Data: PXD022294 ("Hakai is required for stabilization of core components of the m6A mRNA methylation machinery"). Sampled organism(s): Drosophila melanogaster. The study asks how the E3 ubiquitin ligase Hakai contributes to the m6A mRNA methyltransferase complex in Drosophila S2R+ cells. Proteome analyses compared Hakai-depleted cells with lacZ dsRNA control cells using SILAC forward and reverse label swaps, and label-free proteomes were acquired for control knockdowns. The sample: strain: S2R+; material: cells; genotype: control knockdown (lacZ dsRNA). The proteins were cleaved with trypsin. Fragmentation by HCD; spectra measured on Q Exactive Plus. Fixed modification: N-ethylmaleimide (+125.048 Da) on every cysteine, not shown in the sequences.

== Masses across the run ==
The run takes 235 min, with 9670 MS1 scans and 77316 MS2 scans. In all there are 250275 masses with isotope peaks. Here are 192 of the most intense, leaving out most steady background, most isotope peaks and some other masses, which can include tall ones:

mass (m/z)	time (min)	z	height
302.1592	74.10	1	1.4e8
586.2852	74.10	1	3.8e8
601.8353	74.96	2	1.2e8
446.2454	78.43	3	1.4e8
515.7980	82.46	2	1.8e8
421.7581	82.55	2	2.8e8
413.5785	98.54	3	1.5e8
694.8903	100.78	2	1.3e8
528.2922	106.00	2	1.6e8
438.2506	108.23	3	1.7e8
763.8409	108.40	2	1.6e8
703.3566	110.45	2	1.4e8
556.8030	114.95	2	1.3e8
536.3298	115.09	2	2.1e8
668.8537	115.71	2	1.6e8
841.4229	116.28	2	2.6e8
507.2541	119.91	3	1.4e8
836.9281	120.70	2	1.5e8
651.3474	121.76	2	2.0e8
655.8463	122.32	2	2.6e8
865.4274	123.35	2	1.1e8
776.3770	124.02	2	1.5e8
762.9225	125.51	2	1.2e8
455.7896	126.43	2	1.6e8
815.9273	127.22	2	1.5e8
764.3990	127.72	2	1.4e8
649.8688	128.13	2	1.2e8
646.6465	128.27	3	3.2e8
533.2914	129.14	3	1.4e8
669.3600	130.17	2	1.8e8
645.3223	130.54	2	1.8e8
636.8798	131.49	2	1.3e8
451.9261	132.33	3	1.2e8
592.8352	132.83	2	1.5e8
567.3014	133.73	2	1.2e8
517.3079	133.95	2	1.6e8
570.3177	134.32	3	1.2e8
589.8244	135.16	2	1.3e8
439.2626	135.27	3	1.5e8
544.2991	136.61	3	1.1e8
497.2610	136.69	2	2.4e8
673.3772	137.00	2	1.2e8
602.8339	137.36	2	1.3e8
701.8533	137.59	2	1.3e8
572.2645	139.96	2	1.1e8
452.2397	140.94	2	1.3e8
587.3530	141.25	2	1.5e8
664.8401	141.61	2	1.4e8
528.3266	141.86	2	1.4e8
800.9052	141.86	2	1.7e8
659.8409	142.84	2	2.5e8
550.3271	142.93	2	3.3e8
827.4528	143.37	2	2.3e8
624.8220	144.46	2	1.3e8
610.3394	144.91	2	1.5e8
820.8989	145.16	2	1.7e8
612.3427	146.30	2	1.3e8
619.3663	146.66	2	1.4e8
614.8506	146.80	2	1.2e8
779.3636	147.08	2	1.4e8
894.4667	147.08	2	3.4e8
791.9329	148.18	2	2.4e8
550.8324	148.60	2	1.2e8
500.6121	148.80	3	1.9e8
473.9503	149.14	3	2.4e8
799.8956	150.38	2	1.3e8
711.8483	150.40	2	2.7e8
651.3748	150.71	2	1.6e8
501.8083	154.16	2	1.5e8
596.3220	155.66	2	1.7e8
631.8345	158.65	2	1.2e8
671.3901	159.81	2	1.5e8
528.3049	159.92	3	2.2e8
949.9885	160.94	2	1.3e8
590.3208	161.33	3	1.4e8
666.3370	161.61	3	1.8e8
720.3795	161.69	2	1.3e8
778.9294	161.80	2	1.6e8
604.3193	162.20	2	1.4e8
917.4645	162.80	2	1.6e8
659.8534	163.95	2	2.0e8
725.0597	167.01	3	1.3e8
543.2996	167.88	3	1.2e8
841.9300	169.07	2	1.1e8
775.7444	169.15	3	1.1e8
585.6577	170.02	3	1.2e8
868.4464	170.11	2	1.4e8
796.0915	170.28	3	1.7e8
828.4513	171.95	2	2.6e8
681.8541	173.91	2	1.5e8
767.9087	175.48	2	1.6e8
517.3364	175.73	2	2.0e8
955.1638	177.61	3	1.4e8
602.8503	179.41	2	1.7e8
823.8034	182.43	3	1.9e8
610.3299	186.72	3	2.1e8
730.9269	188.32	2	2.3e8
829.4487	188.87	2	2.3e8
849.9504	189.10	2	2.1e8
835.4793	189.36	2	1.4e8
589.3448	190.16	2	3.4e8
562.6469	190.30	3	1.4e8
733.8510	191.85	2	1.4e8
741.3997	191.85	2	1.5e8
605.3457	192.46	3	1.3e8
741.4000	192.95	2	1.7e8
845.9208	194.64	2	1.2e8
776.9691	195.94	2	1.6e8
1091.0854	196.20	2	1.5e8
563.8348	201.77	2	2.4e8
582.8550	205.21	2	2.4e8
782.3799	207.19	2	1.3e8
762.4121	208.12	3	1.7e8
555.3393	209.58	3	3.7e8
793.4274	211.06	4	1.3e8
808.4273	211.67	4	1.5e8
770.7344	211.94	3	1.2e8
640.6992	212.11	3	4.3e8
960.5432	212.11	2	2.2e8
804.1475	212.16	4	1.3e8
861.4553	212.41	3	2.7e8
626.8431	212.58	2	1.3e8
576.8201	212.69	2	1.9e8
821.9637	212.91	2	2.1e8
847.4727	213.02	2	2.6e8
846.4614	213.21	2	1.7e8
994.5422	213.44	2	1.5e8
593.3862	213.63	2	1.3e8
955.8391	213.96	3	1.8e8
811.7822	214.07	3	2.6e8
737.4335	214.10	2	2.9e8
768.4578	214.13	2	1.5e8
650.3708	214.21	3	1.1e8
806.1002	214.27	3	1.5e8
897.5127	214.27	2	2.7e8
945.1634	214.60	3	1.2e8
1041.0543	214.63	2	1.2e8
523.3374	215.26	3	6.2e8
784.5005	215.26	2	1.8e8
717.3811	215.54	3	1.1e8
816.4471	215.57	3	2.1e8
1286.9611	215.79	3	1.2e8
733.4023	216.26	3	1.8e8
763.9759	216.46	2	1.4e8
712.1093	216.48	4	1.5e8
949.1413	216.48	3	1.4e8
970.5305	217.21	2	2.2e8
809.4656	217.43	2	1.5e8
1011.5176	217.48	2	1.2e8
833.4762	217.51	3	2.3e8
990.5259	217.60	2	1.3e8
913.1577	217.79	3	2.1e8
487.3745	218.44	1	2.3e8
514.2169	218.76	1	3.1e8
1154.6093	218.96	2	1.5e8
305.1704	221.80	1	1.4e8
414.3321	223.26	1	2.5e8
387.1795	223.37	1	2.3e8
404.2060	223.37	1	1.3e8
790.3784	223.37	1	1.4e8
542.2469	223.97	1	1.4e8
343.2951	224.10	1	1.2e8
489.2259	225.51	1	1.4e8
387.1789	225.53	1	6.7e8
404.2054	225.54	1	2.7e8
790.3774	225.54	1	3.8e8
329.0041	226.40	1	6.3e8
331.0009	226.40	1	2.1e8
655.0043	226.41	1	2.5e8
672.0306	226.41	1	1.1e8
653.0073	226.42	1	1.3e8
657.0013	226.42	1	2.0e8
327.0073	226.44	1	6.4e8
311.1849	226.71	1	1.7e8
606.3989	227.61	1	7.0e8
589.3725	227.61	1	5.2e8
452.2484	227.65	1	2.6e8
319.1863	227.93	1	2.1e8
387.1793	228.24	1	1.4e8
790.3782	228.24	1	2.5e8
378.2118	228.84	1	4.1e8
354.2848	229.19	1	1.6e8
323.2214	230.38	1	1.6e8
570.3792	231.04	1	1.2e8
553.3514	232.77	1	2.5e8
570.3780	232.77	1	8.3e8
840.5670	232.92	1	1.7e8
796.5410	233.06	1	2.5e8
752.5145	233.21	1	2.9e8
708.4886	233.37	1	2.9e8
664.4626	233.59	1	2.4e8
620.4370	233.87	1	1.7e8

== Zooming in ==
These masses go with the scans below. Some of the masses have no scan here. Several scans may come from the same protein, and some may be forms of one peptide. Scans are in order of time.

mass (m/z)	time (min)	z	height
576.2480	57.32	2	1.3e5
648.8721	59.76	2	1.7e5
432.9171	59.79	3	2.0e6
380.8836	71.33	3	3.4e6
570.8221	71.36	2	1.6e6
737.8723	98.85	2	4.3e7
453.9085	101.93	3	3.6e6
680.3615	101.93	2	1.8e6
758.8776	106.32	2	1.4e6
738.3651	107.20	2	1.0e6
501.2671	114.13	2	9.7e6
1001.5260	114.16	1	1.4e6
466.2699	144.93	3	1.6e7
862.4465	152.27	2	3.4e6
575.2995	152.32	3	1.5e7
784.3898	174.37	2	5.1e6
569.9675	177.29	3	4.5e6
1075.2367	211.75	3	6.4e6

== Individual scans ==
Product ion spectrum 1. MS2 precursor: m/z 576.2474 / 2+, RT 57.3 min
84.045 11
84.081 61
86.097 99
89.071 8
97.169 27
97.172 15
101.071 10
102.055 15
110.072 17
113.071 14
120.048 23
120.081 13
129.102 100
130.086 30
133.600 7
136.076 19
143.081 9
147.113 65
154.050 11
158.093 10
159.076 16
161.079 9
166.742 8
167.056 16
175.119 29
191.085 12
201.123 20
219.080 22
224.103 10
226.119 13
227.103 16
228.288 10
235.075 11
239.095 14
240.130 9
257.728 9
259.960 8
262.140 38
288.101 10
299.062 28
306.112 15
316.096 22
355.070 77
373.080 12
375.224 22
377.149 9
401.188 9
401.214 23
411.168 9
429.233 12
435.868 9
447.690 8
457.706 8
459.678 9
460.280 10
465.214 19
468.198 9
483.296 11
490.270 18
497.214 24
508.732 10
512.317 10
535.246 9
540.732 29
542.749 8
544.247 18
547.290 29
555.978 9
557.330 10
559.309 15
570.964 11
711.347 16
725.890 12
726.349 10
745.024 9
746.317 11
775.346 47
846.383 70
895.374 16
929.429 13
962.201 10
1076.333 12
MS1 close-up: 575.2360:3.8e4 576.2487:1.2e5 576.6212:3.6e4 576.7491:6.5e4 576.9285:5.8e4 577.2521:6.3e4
Matched peaks: y1 +K at 147.113; y4 +PM(+15.99)V at 490.270; y5 +G at 547.290; y6 +C at 775.346; y7 +A at 846.383; y8^2+ +M(+15.99) at 497.214; y9^2+ +S at 540.732; b2 +AS at 159.076; b3 +M(+15.99) at 306.112; b4 +A at 377.149; y1-H2O at 129.102; y1-NH3 at 130.086; y5-CH4SO at 483.296; y6-CH4SO at 711.347; y8-CH4SO^2+ at 465.214; y9-CH4SO^2+ at 508.732; b3-H2O at 288.101; prec-CH4SO^2+ at 544.247; internal GPM(+15.99)V at 401.188; imm K-NH3 at 84.081
Top candidate: ASM(+15.99)ACGPM(+15.99)VK
Confidence: 0.99
Source protein: Dynein heavy chain, cytoplasmic (Dhc64C, P37276)

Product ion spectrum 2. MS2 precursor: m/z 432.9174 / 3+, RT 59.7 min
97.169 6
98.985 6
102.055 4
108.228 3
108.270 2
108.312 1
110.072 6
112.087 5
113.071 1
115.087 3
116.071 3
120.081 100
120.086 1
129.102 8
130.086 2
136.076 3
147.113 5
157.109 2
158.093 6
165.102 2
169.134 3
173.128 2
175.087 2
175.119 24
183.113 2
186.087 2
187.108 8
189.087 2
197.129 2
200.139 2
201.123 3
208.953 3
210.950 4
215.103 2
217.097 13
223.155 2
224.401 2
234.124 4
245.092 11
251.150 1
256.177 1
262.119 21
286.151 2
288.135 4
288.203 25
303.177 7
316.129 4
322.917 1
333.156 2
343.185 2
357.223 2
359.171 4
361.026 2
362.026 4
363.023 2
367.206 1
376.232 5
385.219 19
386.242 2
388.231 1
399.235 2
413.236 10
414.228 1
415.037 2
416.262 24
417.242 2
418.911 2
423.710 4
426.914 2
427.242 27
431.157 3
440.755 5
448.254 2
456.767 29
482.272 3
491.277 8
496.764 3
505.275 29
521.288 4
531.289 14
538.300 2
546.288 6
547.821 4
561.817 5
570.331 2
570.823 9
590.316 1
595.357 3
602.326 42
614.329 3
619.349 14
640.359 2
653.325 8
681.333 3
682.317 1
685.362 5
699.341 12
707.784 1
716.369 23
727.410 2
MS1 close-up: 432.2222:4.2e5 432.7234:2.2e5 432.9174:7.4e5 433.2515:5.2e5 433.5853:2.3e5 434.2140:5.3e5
Matched peaks: y1 +R at 175.119; y2 +L at 288.203; y3 +E at 417.242; y4 +E at 546.288; y7^2+ +PLR at 456.767; y8^2+ +E at 521.288; y9^2+ +V at 570.823; b2 +RV at 256.177; b3 +E at 385.219; b4 +P at 482.272; b5 +L at 595.357; b6^2+ +R at 376.232; b7^2+ +E at 440.755; b8^2+ +E at 505.275; b9^2+ +L at 561.817; y1-H2O at 157.109; y1-NH3 at 158.093; y3-H2O at 399.235; y5-NH3 at 685.362; y5-NH3^2+ at 343.185; y7-NH3^2+ at 448.254; b2-NH3^2+ at 120.081; b3-H2O at 367.206; b8-NH3^2+ at 496.764; a3 at 357.223; prec-H2O^3+ at 426.914; prec-NH3^3+ at 427.242; internal RE at 286.151; imm E at 102.055; imm R-NH3 at 112.087
Top candidate: RVEPLREELR
Confidence: 0.99
Source protein: Dynein heavy chain, cytoplasmic (Dhc64C, P37276)

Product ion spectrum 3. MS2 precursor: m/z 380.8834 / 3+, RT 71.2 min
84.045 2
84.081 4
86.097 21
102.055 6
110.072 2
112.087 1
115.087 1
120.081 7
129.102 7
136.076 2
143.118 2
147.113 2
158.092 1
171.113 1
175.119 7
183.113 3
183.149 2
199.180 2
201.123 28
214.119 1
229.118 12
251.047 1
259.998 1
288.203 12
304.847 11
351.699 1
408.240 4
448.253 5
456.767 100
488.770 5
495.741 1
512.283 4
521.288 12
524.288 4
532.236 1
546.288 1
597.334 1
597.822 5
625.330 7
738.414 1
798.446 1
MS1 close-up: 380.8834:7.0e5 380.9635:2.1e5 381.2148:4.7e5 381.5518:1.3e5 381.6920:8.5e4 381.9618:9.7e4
Relative to scan 2, this peptide measures about 156.10 Da lighter. The peaks in common include that scan's y1, y2, y4, y7^2+ and y8^2+. Moved by the same mass: that scan's b3 to 229.118 (b2 here).
Matched peaks: y1 +R at 175.119; y2 +L at 288.203; y4 +EE at 546.288; y5^2+ +R at 351.699; y6^2+ +L at 408.240; y7^2+ +P at 456.767; y7^3+ at 304.847; y8^2+ +E at 521.288; b2 +VE at 229.118; y1-NH3 at 158.092; y6-NH3 at 798.446; y7-NH3^2+ at 448.253; y8-H2O^2+ at 512.283; a2 at 201.123; internal PLREE at 625.330; internal PLREEL at 738.414; imm E-H2O at 84.045; imm L/I at 86.097; imm E at 102.055; imm R-NH3 at 112.087
Top candidate: VEPLREELR
Confidence: 0.99
Source protein: Dynein heavy chain, cytoplasmic (Dhc64C, P37276)

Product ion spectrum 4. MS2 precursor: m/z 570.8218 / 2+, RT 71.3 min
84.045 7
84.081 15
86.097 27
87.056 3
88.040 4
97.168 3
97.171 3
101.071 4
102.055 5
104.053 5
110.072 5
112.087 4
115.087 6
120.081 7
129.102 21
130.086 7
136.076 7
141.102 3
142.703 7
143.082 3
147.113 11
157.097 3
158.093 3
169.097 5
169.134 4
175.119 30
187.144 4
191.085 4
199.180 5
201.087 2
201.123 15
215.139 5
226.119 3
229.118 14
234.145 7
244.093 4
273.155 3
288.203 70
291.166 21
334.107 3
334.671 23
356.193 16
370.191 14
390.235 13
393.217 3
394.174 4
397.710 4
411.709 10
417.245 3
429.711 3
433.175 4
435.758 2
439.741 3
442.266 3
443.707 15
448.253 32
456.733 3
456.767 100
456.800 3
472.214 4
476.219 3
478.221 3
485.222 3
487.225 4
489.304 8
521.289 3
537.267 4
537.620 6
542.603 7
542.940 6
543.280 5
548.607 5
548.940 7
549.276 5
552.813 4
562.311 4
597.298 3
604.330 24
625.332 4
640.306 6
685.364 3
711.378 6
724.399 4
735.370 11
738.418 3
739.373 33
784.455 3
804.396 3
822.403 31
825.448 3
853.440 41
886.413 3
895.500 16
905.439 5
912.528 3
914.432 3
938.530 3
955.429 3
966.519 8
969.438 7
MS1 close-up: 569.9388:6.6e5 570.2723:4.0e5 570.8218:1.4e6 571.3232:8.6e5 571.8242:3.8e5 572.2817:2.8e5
The same neutral mass as scan 3, in a different charge state and at about the same time. The peaks in common include that scan's b2, y1, y2, y7^2+ and y8^2+.
Matched peaks: y1 +R at 175.119; y2 +L at 288.203; y3 +E at 417.245; y7 at 912.528; y7^2+ at 456.767; y8^2+ +E at 521.289; b2 +VE at 229.118; b6 at 724.399; b7 +E at 853.440; b8 +L at 966.519; y1-NH3 at 158.093; y5-NH3 at 685.364; y7-NH3 at 895.500; y7-NH3^2+ at 448.253; a2 at 201.123; a7 at 825.448; a8 at 938.530; prec-NH3^2+ at 562.311; internal PLREE at 625.332; internal PLREEL at 738.418; imm E-H2O at 84.045; imm L/I at 86.097; imm E at 102.055; imm R-NH3 at 112.087
Top candidate: VEPLREELR
Confidence: 0.98
Source protein: Dynein heavy chain, cytoplasmic (Dhc64C, P37276)
Probably co-isolated: VGREEPAM(+15.99)SMDVVGSK, charge 3, m/z 569.94; its peaks: y1 at 147.113; b2 at 157.097; y2 at 234.145; y3 at 291.166; y4 at 390.235; y5 at 489.304; y6 at 604.330; y7 at 735.370; b7 at 739.373; y8 at 822.403; b8 at 886.413; y9 at 969.438

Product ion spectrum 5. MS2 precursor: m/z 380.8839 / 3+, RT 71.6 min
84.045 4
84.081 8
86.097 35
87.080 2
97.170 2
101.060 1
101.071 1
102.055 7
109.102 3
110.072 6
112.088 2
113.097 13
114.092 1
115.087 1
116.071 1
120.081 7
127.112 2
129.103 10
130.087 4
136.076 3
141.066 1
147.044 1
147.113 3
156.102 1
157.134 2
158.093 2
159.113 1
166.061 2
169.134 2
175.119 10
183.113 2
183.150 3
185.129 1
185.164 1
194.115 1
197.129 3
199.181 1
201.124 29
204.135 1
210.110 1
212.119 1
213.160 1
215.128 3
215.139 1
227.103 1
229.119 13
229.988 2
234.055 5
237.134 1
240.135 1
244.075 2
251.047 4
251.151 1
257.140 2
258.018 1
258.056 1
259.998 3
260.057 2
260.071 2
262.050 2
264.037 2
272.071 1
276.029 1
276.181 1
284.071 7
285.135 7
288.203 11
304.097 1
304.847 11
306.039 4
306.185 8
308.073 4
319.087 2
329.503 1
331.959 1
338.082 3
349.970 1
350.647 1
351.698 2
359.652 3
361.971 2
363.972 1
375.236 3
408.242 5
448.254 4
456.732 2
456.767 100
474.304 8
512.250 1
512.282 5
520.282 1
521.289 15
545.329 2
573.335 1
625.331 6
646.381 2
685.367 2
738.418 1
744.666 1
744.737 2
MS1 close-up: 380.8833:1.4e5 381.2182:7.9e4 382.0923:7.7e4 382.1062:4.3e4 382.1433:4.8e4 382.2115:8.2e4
The same neutral mass as scan 4, in a different charge state and at about the same time. The peaks in common include that scan's b2, y1, y2, y7^2+ and y8^2+.
Matched peaks: y1 +R at 175.119; y2 +L at 288.203; y5^2+ +REE at 351.698; y6^2+ +L at 408.242; y7^2+ +P at 456.767; y7^3+ at 304.847; y8^2+ +E at 521.289; b2 +VE at 229.119; y1-NH3 at 158.093; y5-NH3 at 685.367; y7-NH3^2+ at 448.254; y8-H2O^2+ at 512.282; a2 at 201.124; internal EP at 227.103; internal PLREE at 625.331; internal PLREEL at 738.418; imm E-H2O at 84.045; imm L/I at 86.097; imm E at 102.055; imm R-NH3 at 112.088
Top candidate: VEPLREELR
Confidence: 0.99
Source protein: Dynein heavy chain, cytoplasmic (Dhc64C, P37276)

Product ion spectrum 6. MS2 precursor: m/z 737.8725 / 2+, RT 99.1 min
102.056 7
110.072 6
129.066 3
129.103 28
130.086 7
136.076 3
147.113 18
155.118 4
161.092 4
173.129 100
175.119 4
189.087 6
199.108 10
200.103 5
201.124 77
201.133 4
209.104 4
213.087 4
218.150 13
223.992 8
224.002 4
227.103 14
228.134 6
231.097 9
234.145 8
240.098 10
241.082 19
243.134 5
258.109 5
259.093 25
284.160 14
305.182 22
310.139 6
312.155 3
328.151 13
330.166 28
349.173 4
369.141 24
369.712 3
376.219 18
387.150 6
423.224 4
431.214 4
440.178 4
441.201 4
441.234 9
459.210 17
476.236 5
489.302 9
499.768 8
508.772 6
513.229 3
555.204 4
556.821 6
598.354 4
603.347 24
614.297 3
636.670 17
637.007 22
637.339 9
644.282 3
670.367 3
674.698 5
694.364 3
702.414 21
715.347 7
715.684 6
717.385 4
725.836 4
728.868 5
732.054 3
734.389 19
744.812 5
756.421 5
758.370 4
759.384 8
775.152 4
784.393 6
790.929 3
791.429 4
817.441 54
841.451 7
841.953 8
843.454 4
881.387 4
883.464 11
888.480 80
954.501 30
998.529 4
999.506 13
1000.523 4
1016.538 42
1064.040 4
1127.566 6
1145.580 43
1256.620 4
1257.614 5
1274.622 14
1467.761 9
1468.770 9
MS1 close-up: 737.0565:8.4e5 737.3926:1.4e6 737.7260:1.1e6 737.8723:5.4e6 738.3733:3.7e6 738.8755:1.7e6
Matched peaks: y1 +K at 147.113; y2 +A at 218.150; y3 +S at 305.182; y4 +A at 376.219; y5 +L at 489.302; y6 +N at 603.347; y7 +V at 702.414; y8 +D at 817.441; y9 +A at 888.480; y10 +Q at 1016.538; y10^2+ at 508.772; y11 +E at 1145.580; y12 +E at 1274.622; b2 +SL at 201.124; b3 +E at 330.166; b4 +E at 459.210; y1-H2O at 129.103; y1-NH3 at 130.086; y10-H2O at 998.529; y10-NH3 at 999.506; y10-H2O^2+ at 499.768; y11-H2O at 1127.566; y12-H2O at 1256.620; b3-H2O at 312.155; b4-H2O at 441.201; a2 at 173.129; a4 at 431.214; prec-H2O^2+ at 728.868; internal QA at 200.103; internal NL at 228.134; internal EE-CO at 231.097; internal EQ-H2O at 240.098; internal EE-H2O at 241.082; internal LE at 243.134; internal EQ at 258.109; internal EE at 259.093; internal EEQ-H2O at 369.141; internal EEQ at 387.150; imm E at 102.056; y12-H2O iso1 at 1257.614
Top candidate: SLEEQADVNLASAK
Confidence: 0.99
Source protein: Dynein heavy chain, cytoplasmic (Dhc64C, P37276)
Probably co-isolated: KIDAGLSASQQNLVDNHSIAK, charge 3, m/z 737.06; its peaks: b6 at 598.354; b8 at 756.421; y7 at 784.393; b9 at 843.454; y8 at 883.464

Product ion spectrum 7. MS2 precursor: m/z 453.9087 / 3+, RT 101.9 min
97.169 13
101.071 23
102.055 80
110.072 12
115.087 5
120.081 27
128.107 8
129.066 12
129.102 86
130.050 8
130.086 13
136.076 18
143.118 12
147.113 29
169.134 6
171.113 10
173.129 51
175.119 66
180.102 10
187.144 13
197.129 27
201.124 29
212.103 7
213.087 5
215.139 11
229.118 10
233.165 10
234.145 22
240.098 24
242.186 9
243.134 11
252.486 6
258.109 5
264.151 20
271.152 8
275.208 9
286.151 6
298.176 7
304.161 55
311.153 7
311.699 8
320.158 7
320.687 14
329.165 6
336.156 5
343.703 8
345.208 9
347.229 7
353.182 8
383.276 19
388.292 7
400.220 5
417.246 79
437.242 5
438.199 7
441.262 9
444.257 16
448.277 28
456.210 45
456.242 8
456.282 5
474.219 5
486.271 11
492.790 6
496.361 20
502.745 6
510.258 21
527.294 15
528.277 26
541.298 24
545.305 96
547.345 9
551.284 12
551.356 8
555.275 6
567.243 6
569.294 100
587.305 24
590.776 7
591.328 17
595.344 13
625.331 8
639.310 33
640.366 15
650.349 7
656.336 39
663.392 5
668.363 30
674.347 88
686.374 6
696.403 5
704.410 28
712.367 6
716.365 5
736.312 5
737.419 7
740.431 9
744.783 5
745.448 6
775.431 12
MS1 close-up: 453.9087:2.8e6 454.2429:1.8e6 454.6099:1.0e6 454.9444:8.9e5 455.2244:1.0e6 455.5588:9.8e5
Matched peaks: y1 +R at 175.119; y2 +E at 304.161; y3 +L at 417.246; y4 +Q at 545.305; y5 +E at 674.347; b3^2+ +ETK at 180.102; b4 +D at 474.219; b5 +L at 587.305; b6 +V at 686.374; y2-H2O at 286.151; y3-NH3 at 400.220; y4-H2O at 527.294; y4-NH3 at 528.277; y4-H2O^2+ at 264.151; y5-H2O at 656.336; y5-NH3^2+ at 329.165; b2-H2O at 213.087; b4-H2O at 456.210; b5-H2O at 569.294; b6-H2O at 668.363; a1 at 102.055; internal DL-CO at 201.124; internal LE-CO at 215.139; internal DL at 229.118; internal EQ-H2O at 240.098; internal LE at 243.134; internal EQ at 258.109; internal KDLV at 456.282; imm Q at 101.071
Top candidate: ETKDLVEQLER
Confidence: 0.99
Source protein: Dynein heavy chain, cytoplasmic (Dhc64C, P37276)
Probably co-isolated: RLLLEDAYIKK, charge 3, m/z 454.61; its peaks: y1 at 147.113; y2 at 275.208; b3 at 383.276; y3 at 388.292; b4 at 496.361; y4 at 551.356; y6 at 737.419; b6 at 740.431

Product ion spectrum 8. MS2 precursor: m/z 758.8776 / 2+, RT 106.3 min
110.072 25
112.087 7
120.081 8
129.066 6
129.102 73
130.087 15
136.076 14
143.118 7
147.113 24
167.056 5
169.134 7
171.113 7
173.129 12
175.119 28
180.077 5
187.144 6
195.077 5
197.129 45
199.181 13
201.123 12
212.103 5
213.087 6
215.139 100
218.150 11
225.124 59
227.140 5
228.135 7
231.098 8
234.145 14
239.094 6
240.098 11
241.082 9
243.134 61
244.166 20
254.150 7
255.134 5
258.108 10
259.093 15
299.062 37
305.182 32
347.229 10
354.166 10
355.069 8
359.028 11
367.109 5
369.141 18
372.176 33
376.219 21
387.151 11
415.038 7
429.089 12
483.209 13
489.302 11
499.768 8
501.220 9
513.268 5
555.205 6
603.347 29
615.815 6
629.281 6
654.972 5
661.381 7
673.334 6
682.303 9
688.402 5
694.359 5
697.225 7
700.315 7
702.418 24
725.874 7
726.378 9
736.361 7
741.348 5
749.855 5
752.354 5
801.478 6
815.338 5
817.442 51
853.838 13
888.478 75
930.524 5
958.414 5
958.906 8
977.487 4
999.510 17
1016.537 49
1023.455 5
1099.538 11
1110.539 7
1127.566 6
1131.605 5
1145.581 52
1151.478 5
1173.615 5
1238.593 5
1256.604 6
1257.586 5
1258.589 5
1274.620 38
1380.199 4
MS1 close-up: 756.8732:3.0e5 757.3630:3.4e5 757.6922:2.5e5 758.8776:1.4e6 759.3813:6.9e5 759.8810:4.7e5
Matched peaks: y1 +K at 147.113; y2 +A at 218.150; y3 +S at 305.182; y4 +A at 376.219; y5 +L at 489.302; y6 +N at 603.347; y7 +V at 702.418; y8 +D at 817.442; y9 +A at 888.478; y10 +Q at 1016.537; y11 +E at 1145.581; y12 +E at 1274.620; y13^2+ +L at 694.359; b2 +(+42.01)-SL at 243.134; b3 +E at 372.176; b4 +E at 501.220; b5 +Q at 629.281; b6 +A at 700.315; b7 +D at 815.338; y1-H2O at 129.102; y1-NH3 at 130.087; y2-NH3 at 201.123; y10-NH3 at 999.510; y10-H2O^2+ at 499.768; y11-H2O at 1127.566; y12-H2O at 1256.604; y12-NH3 at 1257.586; b2-H2O at 225.124; b3-H2O at 354.166; b4-H2O at 483.209; b6-H2O at 682.303; a2 at 215.139; internal NL at 228.135; internal EE-CO at 231.098; internal EQ-H2O at 240.098; internal EE-H2O at 241.082; internal EQ at 258.108; internal EE at 259.093; internal EEQ-H2O at 369.141; internal EEQ at 387.151; y12-NH3 iso1 at 1258.589
Top candidate: (+42.01)-SLEEQADVNLASAK
Confidence: 0.45
Lower-ranked matches: anything else, probability 0.55
Source protein: Dynein heavy chain, cytoplasmic (Dhc64C, P37276), if the peptide is right

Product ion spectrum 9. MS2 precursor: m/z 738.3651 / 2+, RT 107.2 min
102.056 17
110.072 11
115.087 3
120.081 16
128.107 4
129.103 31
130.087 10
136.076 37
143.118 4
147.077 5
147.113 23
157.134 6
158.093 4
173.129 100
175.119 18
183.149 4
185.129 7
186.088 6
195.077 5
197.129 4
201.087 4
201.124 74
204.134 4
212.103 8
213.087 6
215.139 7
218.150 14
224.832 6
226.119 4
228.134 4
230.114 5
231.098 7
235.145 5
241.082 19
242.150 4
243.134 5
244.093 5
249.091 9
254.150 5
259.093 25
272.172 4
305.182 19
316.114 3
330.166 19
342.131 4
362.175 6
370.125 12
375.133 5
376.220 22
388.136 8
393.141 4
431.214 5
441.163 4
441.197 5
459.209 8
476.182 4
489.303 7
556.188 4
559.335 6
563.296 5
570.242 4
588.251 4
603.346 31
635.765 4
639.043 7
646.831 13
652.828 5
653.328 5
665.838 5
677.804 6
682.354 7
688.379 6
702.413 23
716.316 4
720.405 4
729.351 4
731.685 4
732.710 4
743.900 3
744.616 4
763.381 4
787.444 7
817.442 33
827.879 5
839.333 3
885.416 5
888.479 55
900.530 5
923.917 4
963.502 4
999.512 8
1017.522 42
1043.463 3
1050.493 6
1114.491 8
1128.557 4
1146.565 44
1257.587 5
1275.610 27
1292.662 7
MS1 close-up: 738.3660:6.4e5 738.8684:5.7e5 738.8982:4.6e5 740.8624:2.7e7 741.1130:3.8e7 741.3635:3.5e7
Against scan 6, this peptide measures about 0.99 Da heavier. Shared peaks include scan 6's y2, y3, y4, y5, y6, y7, y8 and y9. Moved by the same mass: scan 6's y10 to 1017.522, y11 to 1146.565, y12 to 1275.610.
Matched peaks: y1 +K at 147.113; y2 +A at 218.150; y3 +S at 305.182; y4 +A at 376.220; y5 +L at 489.303; y6 +N at 603.346; y7 +V at 702.413; y8 +D at 817.442; y9 +A at 888.479; y10 +Q(+0.98) at 1017.522; y11 +E at 1146.565; y12 +E at 1275.610; b2 +SL at 201.124; b3 +E at 330.166; b4 +E at 459.209; b5 +Q(+0.98) at 588.251; y1-H2O at 129.103; y1-NH3 at 130.087; y10-H2O at 999.512; y11-H2O at 1128.557; y12-H2O at 1257.587; b4-H2O at 441.197; b5-H2O at 570.242; a2 at 173.129; a4 at 431.214; internal LA-CO at 157.134; internal LA at 185.129; internal Q(+0.98)A at 201.087; internal ASA-H2O at 212.103; internal LE-CO at 215.139; internal NL at 228.134; internal ASA at 230.114; internal EE-CO at 231.098; internal EE-H2O at 241.082; internal LE at 243.134; internal EE at 259.093; internal Q(+0.98)AD at 316.114; internal EEQ(+0.98)-H2O at 370.125; internal EEQ(+0.98) at 388.136; imm E at 102.056
Top candidate: SLEEQ(+0.98)ADVNLASAK
Confidence: 0.99
Source protein: Dynein heavy chain, cytoplasmic (Dhc64C, P37276)

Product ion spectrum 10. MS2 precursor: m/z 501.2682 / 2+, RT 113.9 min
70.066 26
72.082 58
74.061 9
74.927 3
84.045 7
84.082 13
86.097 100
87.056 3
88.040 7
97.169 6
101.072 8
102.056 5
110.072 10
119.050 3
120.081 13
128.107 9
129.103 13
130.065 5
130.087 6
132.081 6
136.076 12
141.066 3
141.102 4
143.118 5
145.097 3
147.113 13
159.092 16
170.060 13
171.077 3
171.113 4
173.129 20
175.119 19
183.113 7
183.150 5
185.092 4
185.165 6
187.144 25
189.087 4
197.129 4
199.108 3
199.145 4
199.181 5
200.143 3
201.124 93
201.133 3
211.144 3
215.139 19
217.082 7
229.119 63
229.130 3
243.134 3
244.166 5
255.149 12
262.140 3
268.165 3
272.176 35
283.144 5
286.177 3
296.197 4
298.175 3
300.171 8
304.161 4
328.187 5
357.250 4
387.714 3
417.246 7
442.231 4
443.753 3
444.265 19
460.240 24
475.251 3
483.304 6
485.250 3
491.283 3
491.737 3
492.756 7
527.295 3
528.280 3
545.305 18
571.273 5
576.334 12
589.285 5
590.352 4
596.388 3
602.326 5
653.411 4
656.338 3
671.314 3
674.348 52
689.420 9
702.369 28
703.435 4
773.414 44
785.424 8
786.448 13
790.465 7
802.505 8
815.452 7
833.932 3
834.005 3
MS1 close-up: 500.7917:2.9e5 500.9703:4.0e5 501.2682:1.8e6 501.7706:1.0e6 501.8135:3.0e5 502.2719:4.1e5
Compared with scan 7, the neutral mass is about 358.18 Da lighter. Shared peaks include scan 7's y1, y2, y3, y4 and y5. Moved by the same mass: that scan's b5 to 229.119 (b2 here), b6 to 328.187 (b3 here).
Matched peaks: y1 +R at 175.119; y2 +E at 304.161; y3 +L at 417.246; y4 +Q at 545.305; y5 +E at 674.348; y6 +V at 773.414; y7^2+ +L at 443.753; b2 +DL at 229.119; b3 +V at 328.187; y4-H2O at 527.295; y4-NH3 at 528.280; y5-H2O at 656.338; a1 at 88.040; a2 at 201.124; prec-NH3^2+ at 492.756; internal LE-CO at 215.139; internal LE at 243.134; imm V at 72.082; imm E-H2O at 84.045; imm L/I at 86.097; imm Q at 101.072; imm E at 102.056
Top candidate: DLVEQLER
Confidence: 0.99
Source protein: Dynein heavy chain, cytoplasmic (Dhc64C, P37276)

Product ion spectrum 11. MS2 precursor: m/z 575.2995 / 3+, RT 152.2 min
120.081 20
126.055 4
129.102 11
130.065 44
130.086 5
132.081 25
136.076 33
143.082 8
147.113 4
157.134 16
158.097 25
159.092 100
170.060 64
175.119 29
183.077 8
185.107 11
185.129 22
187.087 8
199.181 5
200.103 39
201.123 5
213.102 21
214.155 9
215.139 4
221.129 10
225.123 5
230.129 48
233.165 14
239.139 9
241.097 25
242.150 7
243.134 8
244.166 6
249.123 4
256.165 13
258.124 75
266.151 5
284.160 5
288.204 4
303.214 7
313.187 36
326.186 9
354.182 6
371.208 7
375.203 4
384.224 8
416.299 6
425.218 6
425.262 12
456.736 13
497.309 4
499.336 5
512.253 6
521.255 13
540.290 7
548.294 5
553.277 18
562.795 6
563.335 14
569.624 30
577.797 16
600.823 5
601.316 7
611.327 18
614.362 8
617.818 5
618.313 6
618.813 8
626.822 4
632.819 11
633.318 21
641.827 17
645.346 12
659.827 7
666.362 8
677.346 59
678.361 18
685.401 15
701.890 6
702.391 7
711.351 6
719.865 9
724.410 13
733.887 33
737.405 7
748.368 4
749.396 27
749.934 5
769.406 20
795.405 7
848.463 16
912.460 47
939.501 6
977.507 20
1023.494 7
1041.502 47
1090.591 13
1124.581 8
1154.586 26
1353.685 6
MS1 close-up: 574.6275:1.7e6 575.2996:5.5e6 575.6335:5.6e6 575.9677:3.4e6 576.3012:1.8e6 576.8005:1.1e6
Matched peaks: y1 +R at 175.119; y2 +K at 303.214; y3 +L at 416.299; y4 +M(+15.99) at 563.335; y5 +D at 678.361; y6 +A at 749.396; y6^2+ at 375.203; y7 +Y at 912.460; y7^2+ at 456.736; y8 +E at 1041.502; y8^2+ at 521.255; y9 +I at 1154.586; y9^2+ at 577.797; y10^2+ +Q at 641.827; y11 +A at 1353.685; y11^2+ at 677.346; y12^2+ +I at 733.887; y13^2+ +A at 769.406; b2 +WA at 258.124; b3 +I at 371.208; y4-CH4SO at 499.336; y5-CH4SO at 614.362; y6-CH4SO at 685.401; y7-CH4SO at 848.463; y8-CH4SO at 977.507; y8-H2O at 1023.494; y8-H2O^2+ at 512.253; y9-CH4SO at 1090.591; y10-H2O^2+ at 632.819; y10-NH3^2+ at 633.318; y11-CH4SO^2+ at 645.346; y12-CH4SO^2+ at 701.890; y13-CH4SO^2+ at 737.405; b5-NH3 at 553.277; b6-NH3 at 666.362; b7-NH3 at 795.405; a2 at 230.129; prec-NH3^3+ at 569.624; internal AI-CO at 157.134; internal AI at 185.129; internal AQ at 200.103; internal QI-CO at 214.155; internal IE-CO at 215.139; internal IE-H2O at 225.123; internal QI at 242.150; internal IE at 243.134; internal AIA at 256.165; internal IAQ at 313.187; internal AIAQ at 384.224; imm Y at 136.076; imm W at 159.092; y12-CH4SO^2+ iso1 at 702.391
Top candidate: WAIAQIEYADM(+15.99)LKR
Confidence: 0.99
Source protein: Dynein heavy chain, cytoplasmic (Dhc64C, P37276)

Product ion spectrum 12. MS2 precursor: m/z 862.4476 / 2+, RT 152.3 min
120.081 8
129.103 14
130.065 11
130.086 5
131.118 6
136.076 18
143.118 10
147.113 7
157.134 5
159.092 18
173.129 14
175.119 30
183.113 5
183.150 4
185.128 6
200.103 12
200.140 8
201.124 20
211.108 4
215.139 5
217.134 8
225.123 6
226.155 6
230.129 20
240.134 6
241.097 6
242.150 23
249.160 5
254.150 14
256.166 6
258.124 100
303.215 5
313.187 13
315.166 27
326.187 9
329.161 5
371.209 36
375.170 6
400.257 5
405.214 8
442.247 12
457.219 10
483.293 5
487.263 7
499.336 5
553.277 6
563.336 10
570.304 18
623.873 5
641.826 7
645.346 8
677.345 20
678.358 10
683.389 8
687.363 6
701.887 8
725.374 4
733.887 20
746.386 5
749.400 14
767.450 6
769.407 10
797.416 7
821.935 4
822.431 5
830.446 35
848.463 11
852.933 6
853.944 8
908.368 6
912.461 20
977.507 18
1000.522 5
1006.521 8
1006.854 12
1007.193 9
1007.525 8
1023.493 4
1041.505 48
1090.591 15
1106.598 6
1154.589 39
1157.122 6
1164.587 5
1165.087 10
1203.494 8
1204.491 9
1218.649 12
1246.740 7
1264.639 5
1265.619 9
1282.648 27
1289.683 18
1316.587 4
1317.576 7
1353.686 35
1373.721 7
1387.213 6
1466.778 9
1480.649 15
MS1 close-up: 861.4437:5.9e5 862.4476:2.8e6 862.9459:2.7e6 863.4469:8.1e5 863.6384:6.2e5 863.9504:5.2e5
Same neutral mass as scan 11, in a different charge state and at about the same time. Recurring here: that scan's y7, y8, y9, y10^2+, y11, y11^2+, y12^2+ and y13^2+.
Matched peaks: y1 +R at 175.119; y2 +K at 303.215; y4 +M(+15.99)L at 563.336; y5 +D at 678.358; y6 +A at 749.400; y7 +Y at 912.461; y8 +E at 1041.505; y9 +I at 1154.589; y10 +Q at 1282.648; y10^2+ at 641.826; y11 +A at 1353.686; y11^2+ at 677.345; y12 +I at 1466.778; y12^2+ at 733.887; y13^2+ +A at 769.407; b2 +WA at 258.124; b3 +I at 371.209; b4 +A at 442.247; b5 +Q at 570.304; b6 +I at 683.389; y4-CH4SO at 499.336; y7-CH4SO at 848.463; y8-CH4SO at 977.507; y8-H2O at 1023.493; y9-CH4SO at 1090.591; y10-CH4SO at 1218.649; y10-H2O at 1264.639; y10-NH3 at 1265.619; y11-CH4SO at 1289.683; y11-CH4SO^2+ at 645.346; y12-CH4SO^2+ at 701.887; y12-NH3^2+ at 725.374; b5-NH3 at 553.277; a2 at 230.129; prec-CH4SO^2+ at 830.446; internal AI-CO at 157.134; internal AI at 185.128; internal AQ at 200.103; internal QI at 242.150; internal AIA at 256.166; internal IAQ at 313.187; imm Y at 136.076; imm W at 159.092
Top candidate: WAIAQIEYADM(+15.99)LKR
Confidence: 0.99
Source protein: Dynein heavy chain, cytoplasmic (Dhc64C, P37276)

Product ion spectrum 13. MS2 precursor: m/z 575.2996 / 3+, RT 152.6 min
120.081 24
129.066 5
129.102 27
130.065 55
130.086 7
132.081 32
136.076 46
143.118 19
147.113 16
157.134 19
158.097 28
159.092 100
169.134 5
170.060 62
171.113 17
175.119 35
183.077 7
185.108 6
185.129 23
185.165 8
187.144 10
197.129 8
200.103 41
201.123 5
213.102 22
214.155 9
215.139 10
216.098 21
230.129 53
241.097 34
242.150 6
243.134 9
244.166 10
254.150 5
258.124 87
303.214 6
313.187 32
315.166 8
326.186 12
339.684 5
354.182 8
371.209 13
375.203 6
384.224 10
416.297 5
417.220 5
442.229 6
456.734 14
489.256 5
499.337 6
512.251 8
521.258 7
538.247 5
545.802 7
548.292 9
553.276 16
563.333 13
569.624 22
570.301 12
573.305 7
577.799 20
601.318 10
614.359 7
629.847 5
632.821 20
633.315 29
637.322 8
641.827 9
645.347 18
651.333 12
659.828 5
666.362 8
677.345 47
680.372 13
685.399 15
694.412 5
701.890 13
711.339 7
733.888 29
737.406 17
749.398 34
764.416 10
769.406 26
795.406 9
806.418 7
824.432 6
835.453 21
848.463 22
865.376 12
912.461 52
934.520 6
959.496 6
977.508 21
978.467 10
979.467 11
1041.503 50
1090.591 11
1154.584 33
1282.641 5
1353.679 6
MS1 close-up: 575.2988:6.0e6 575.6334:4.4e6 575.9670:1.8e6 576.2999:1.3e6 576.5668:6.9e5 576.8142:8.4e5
Same precursor as scan 11 and at about the same time. Recurring here: that scan's y8^2+, y9, y9^2+, y10^2+, y11, y11^2+, y12^2+ and y13^2+.
Matched peaks: y1 +R at 175.119; y2 +K at 303.214; y3 +L at 416.297; y4 +M(+15.99) at 563.333; y5^2+ +D at 339.684; y6 +A at 749.398; y6^2+ at 375.203; y7 +Y at 912.461; y7^2+ at 456.734; y8 +E at 1041.503; y8^2+ at 521.258; y9 +I at 1154.584; y9^2+ at 577.799; y10 +Q at 1282.641; y10^2+ at 641.827; y11 +A at 1353.679; y11^2+ at 677.345; y12^2+ +I at 733.888; y13^2+ +A at 769.406; b2 +WA at 258.124; b3 +I at 371.209; b5 +AQ at 570.301; y4-CH4SO at 499.337; y5-CH4SO at 614.359; y6-CH4SO at 685.399; y7-CH4SO at 848.463; y8-CH4SO at 977.508; y8-CH4SO^2+ at 489.256; y8-H2O^2+ at 512.251; y9-CH4SO at 1090.591; y9-CH4SO^2+ at 545.802; y10-H2O^2+ at 632.821; y10-NH3^2+ at 633.315; y11-CH4SO^2+ at 645.347; y12-CH4SO^2+ at 701.890; y13-CH4SO^2+ at 737.406; b5-NH3 at 553.276; b6-NH3 at 666.362; b7-NH3 at 795.406; a2 at 230.129; prec-NH3^3+ at 569.624; internal AI-CO at 157.134; internal AI at 185.129; internal AQ at 200.103; internal QI-CO at 214.155; internal IE-CO at 215.139; internal QI at 242.150; internal IE at 243.134; internal IAQ at 313.187; internal AIAQ at 384.224; internal AQIE at 442.229; imm Y at 136.076; imm W at 159.092
Top candidate: WAIAQIEYADM(+15.99)LKR
Confidence: 0.99
Source protein: Dynein heavy chain, cytoplasmic (Dhc64C, P37276)

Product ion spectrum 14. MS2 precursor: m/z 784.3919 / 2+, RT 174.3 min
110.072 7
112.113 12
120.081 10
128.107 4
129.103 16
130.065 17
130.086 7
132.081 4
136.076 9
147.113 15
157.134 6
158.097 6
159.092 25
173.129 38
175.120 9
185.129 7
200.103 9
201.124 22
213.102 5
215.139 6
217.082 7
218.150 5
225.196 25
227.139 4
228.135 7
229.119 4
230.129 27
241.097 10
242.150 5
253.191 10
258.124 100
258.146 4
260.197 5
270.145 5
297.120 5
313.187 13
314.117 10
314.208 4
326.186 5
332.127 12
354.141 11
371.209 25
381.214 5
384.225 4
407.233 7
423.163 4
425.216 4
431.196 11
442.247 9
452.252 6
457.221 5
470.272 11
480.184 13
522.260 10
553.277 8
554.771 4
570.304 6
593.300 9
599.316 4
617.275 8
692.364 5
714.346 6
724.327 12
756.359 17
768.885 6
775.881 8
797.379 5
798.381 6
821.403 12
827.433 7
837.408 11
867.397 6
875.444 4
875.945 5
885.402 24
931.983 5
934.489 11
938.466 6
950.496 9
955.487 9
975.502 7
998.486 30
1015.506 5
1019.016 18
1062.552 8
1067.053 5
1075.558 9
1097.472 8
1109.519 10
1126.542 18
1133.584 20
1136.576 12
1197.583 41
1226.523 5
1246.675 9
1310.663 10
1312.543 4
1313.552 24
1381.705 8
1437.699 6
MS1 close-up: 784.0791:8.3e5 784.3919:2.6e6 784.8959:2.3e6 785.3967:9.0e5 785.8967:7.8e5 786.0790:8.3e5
Relative to scan 11, the neutral mass is about 156.11 Da lighter. Recurring here: that scan's b2 and b3. Shifted by that mass: scan 11's y3 to 260.197 (y2 here), y4 to 407.233 (y3 here), y5 to 522.260 (y4 here), y6 to 593.300 (y5 here), y7 to 756.359 (y6 here).
Matched peaks: y1 +K at 147.113; y2 +L at 260.197; y3 +M(+15.99) at 407.233; y4 +D at 522.260; y5 +A at 593.300; y6 +Y at 756.359; y7 +E at 885.402; y8 +I at 998.486; y9 +Q at 1126.542; y10 +A at 1197.583; y11 +I at 1310.663; y12 +A at 1381.705; b2 +WA at 258.124; b3 +I at 371.209; b4 +A at 442.247; b5 +Q at 570.304; b8 +IEY at 975.502; y1-H2O at 129.103; y1-NH3 at 130.086; y6-CH4SO at 692.364; y7-CH4SO at 821.403; y7-H2O at 867.397; y8-CH4SO at 934.489; y9-CH4SO at 1062.552; y9-NH3 at 1109.519; y9-H2O^2+ at 554.771; y10-CH4SO at 1133.584; y11-CH4SO at 1246.675; b5-NH3 at 553.277; a2 at 230.129; prec-NH3^2+ at 775.881; internal AI-CO at 157.134; internal AI at 185.129; internal AQ at 200.103; internal QI at 242.150; internal IAQ at 313.187; internal AIAQ at 384.225; imm Y at 136.076; imm W at 159.092
Top candidate: WAIAQIEYADM(+15.99)LK
Confidence: 0.99
Source protein: Dynein heavy chain, cytoplasmic (Dhc64C, P37276)

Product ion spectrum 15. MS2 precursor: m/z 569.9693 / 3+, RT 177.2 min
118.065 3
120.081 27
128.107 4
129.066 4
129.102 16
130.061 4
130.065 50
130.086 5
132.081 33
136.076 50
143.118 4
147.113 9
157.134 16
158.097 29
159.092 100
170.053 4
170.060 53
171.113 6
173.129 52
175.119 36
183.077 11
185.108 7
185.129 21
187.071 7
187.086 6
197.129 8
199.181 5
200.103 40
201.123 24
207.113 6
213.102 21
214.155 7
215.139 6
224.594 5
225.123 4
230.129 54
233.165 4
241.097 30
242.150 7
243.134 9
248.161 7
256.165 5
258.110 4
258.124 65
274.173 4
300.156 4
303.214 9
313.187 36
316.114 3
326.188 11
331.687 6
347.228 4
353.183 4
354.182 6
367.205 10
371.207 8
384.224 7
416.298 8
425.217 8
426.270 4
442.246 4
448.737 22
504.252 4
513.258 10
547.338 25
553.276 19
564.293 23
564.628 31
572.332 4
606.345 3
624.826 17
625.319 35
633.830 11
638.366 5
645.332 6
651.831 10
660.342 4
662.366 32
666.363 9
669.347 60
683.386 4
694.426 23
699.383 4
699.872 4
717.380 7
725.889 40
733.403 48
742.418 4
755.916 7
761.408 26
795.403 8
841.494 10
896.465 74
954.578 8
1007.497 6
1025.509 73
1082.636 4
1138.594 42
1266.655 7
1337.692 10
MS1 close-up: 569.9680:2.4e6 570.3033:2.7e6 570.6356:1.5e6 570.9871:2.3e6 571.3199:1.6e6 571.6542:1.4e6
Relative to scan 11, this peptide measures about 15.99 Da lighter. The peaks in common include that scan's b2, b3, y1, y2 and y3. Shifted by that mass, divided by the ion's charge: scan 11's y4 to 547.338, y5 to 662.366, y6 to 733.403, y6^2+ to 367.205, y7 to 896.465.
Matched peaks: y1 +R at 175.119; y2 +K at 303.214; y3 +L at 416.298; y4 +M at 547.338; y4^2+ at 274.173; y5 +D at 662.366; y5^2+ at 331.687; y6 +A at 733.403; y6^2+ at 367.205; y7 +Y at 896.465; y7^2+ at 448.737; y8 +E at 1025.509; y8^2+ at 513.258; y9 +I at 1138.594; y10 +Q at 1266.655; y10^2+ at 633.830; y11 +A at 1337.692; y11^2+ at 669.347; y12^2+ +I at 725.889; y13^2+ +A at 761.408; b2 +WA at 258.124; b3 +I at 371.207; b4 +A at 442.246; b6 +QI at 683.386; y8-H2O at 1007.497; y8-H2O^2+ at 504.252; y10-H2O^2+ at 624.826; y10-NH3^2+ at 625.319; y11-H2O^2+ at 660.342; y12-NH3^2+ at 717.380; b5-NH3 at 553.276; b6-NH3 at 666.363; b7-NH3 at 795.403; a2 at 230.129; prec-NH3^3+ at 564.293; internal AI-CO at 157.134; internal AI at 185.129; internal AD at 187.071; internal AQ at 200.103; internal QI-CO at 214.155; internal IE-CO at 215.139; internal IE-H2O at 225.123; internal QI at 242.150; internal IE at 243.134; internal AIA at 256.165; internal IAQ at 313.187; internal AIAQ at 384.224; internal IAQI at 426.270; imm Y at 136.076; imm W at 159.092; prec-NH3^3+ iso1 at 564.628
Top candidate: WAIAQIEYADMLKR
Confidence: 0.99
Source protein: Dynein heavy chain, cytoplasmic (Dhc64C, P37276)

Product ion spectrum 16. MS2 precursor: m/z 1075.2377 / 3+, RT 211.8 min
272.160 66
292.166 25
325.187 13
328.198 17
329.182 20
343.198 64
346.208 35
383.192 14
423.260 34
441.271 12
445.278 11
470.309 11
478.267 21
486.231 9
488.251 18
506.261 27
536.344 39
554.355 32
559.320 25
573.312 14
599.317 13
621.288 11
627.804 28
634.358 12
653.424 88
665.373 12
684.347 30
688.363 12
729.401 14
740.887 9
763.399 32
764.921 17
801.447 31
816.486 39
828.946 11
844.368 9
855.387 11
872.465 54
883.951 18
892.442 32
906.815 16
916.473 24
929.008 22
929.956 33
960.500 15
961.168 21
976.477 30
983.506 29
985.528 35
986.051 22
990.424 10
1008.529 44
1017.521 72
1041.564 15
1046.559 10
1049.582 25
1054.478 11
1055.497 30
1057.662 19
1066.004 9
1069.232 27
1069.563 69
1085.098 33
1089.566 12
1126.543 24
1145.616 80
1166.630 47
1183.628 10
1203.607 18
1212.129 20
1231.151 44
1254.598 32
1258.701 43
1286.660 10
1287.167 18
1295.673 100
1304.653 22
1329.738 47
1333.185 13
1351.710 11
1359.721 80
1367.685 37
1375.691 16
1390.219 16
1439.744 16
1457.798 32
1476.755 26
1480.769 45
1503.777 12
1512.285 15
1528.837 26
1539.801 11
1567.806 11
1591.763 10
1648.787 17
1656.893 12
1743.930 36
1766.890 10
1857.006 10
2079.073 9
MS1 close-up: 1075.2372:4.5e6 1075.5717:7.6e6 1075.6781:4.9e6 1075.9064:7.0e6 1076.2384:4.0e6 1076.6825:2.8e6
Matched peaks: y3 +QAK at 346.208; y4 +V at 445.278; y5 +N at 559.320; y6 +E at 688.363; y7 +L at 801.447; y8 +D at 916.473; y9 +T at 1017.521; y10 +K at 1145.616; y10^2+ at 573.312; y11 +I at 1258.701; y12 +A at 1329.738; y12^2+ at 665.373; y13 +Q at 1457.798; y13^2+ at 729.401; y14 +A at 1528.837; y14^2+ at 764.921; y15 +Q at 1656.893; y15^2+ at 828.946; y16 +S at 1743.930; y16^2+ at 872.465; y17 +I at 1857.006; y17^2+ at 929.008; y19^2+ +QL at 1049.582; y20^2+ +A at 1085.098; y21^2+ +Y at 1166.630; y22^2+ +E at 1231.151; y23^2+ +E at 1295.673; y24^2+ +K at 1359.721; y27^2+ +AAY at 1512.285; y27^3+ at 1008.529; b3 +SIA at 272.160; b4 +A at 343.198; b5 +Y at 506.261; b6 +K at 634.358; b7 +E at 763.399; b8 +E at 892.442; b9 +Y at 1055.497; b10 +A at 1126.543; b11 +Q at 1254.598; b11^2+ at 627.804; b12 +L at 1367.685; b12^2+ at 684.347; b13 +I at 1480.769; b13^2+ at 740.887; b14 +S at 1567.806; b16 +QA at 1766.890; b16^2+ at 883.951; b18^2+ +QA at 983.506; b19 +I at 2079.073; b22^2+ +KTD at 1212.129; b24^2+ +LE at 1333.185; b25^2+ +N at 1390.219; b26^2+ +V at 1439.744; b27^2+ +Q at 1503.777; y3-H2O at 328.198; y3-NH3 at 329.182; y23-H2O^2+ at 1286.660; y23-NH3^2+ at 1287.167; b4-H2O at 325.187; b5-H2O at 488.251; b22-NH3^2+ at 1203.607; a5 at 478.267; a14 at 1539.801; prec-H2O^3+ at 1069.232; prec-NH3^3+ at 1069.563; internal YK at 292.166
Top candidate: SIAAYKEEYAQLISQAQAIKTDLENVQAK
Confidence: 0.99
Source protein: Dynein heavy chain, cytoplasmic (Dhc64C, P37276)

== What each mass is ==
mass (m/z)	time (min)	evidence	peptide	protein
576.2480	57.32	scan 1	ASM(+15.99)ACGPM(+15.99)VK	Dhc64C
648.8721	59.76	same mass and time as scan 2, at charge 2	RVEPLREELR	Dhc64C
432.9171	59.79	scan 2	RVEPLREELR	Dhc64C
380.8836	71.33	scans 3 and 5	VEPLREELR	Dhc64C
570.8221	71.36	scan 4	VEPLREELR	Dhc64C
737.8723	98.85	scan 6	SLEEQADVNLASAK	Dhc64C
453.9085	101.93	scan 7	ETKDLVEQLER	Dhc64C
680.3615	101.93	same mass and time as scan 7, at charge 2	ETKDLVEQLER	Dhc64C
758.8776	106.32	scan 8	(+42.01)-SLEEQADVNLASAK (only a guess)	Dhc64C, if the peptide is right
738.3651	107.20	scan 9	SLEEQ(+0.98)ADVNLASAK	Dhc64C
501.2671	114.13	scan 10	DLVEQLER	Dhc64C
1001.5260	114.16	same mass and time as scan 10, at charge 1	DLVEQLER	Dhc64C
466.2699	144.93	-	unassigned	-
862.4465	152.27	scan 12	WAIAQIEYADM(+15.99)LKR	Dhc64C
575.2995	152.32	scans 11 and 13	WAIAQIEYADM(+15.99)LKR	Dhc64C
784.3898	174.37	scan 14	WAIAQIEYADM(+15.99)LK	Dhc64C
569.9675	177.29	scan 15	WAIAQIEYADMLKR	Dhc64C
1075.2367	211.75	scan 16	SIAAYKEEYAQLISQAQAIKTDLENVQAK	Dhc64C

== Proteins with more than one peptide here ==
- Scans 1, 2, 3, 4, 5, 6, 7, 9, 10, 11, 12, 13, 14, 15 and 16: 9 peptides of Dynein heavy chain, cytoplasmic (Dhc64C, P37276). These scans cover residues 3371-3457 of its 4639 residues. Scan 8 may belong here too.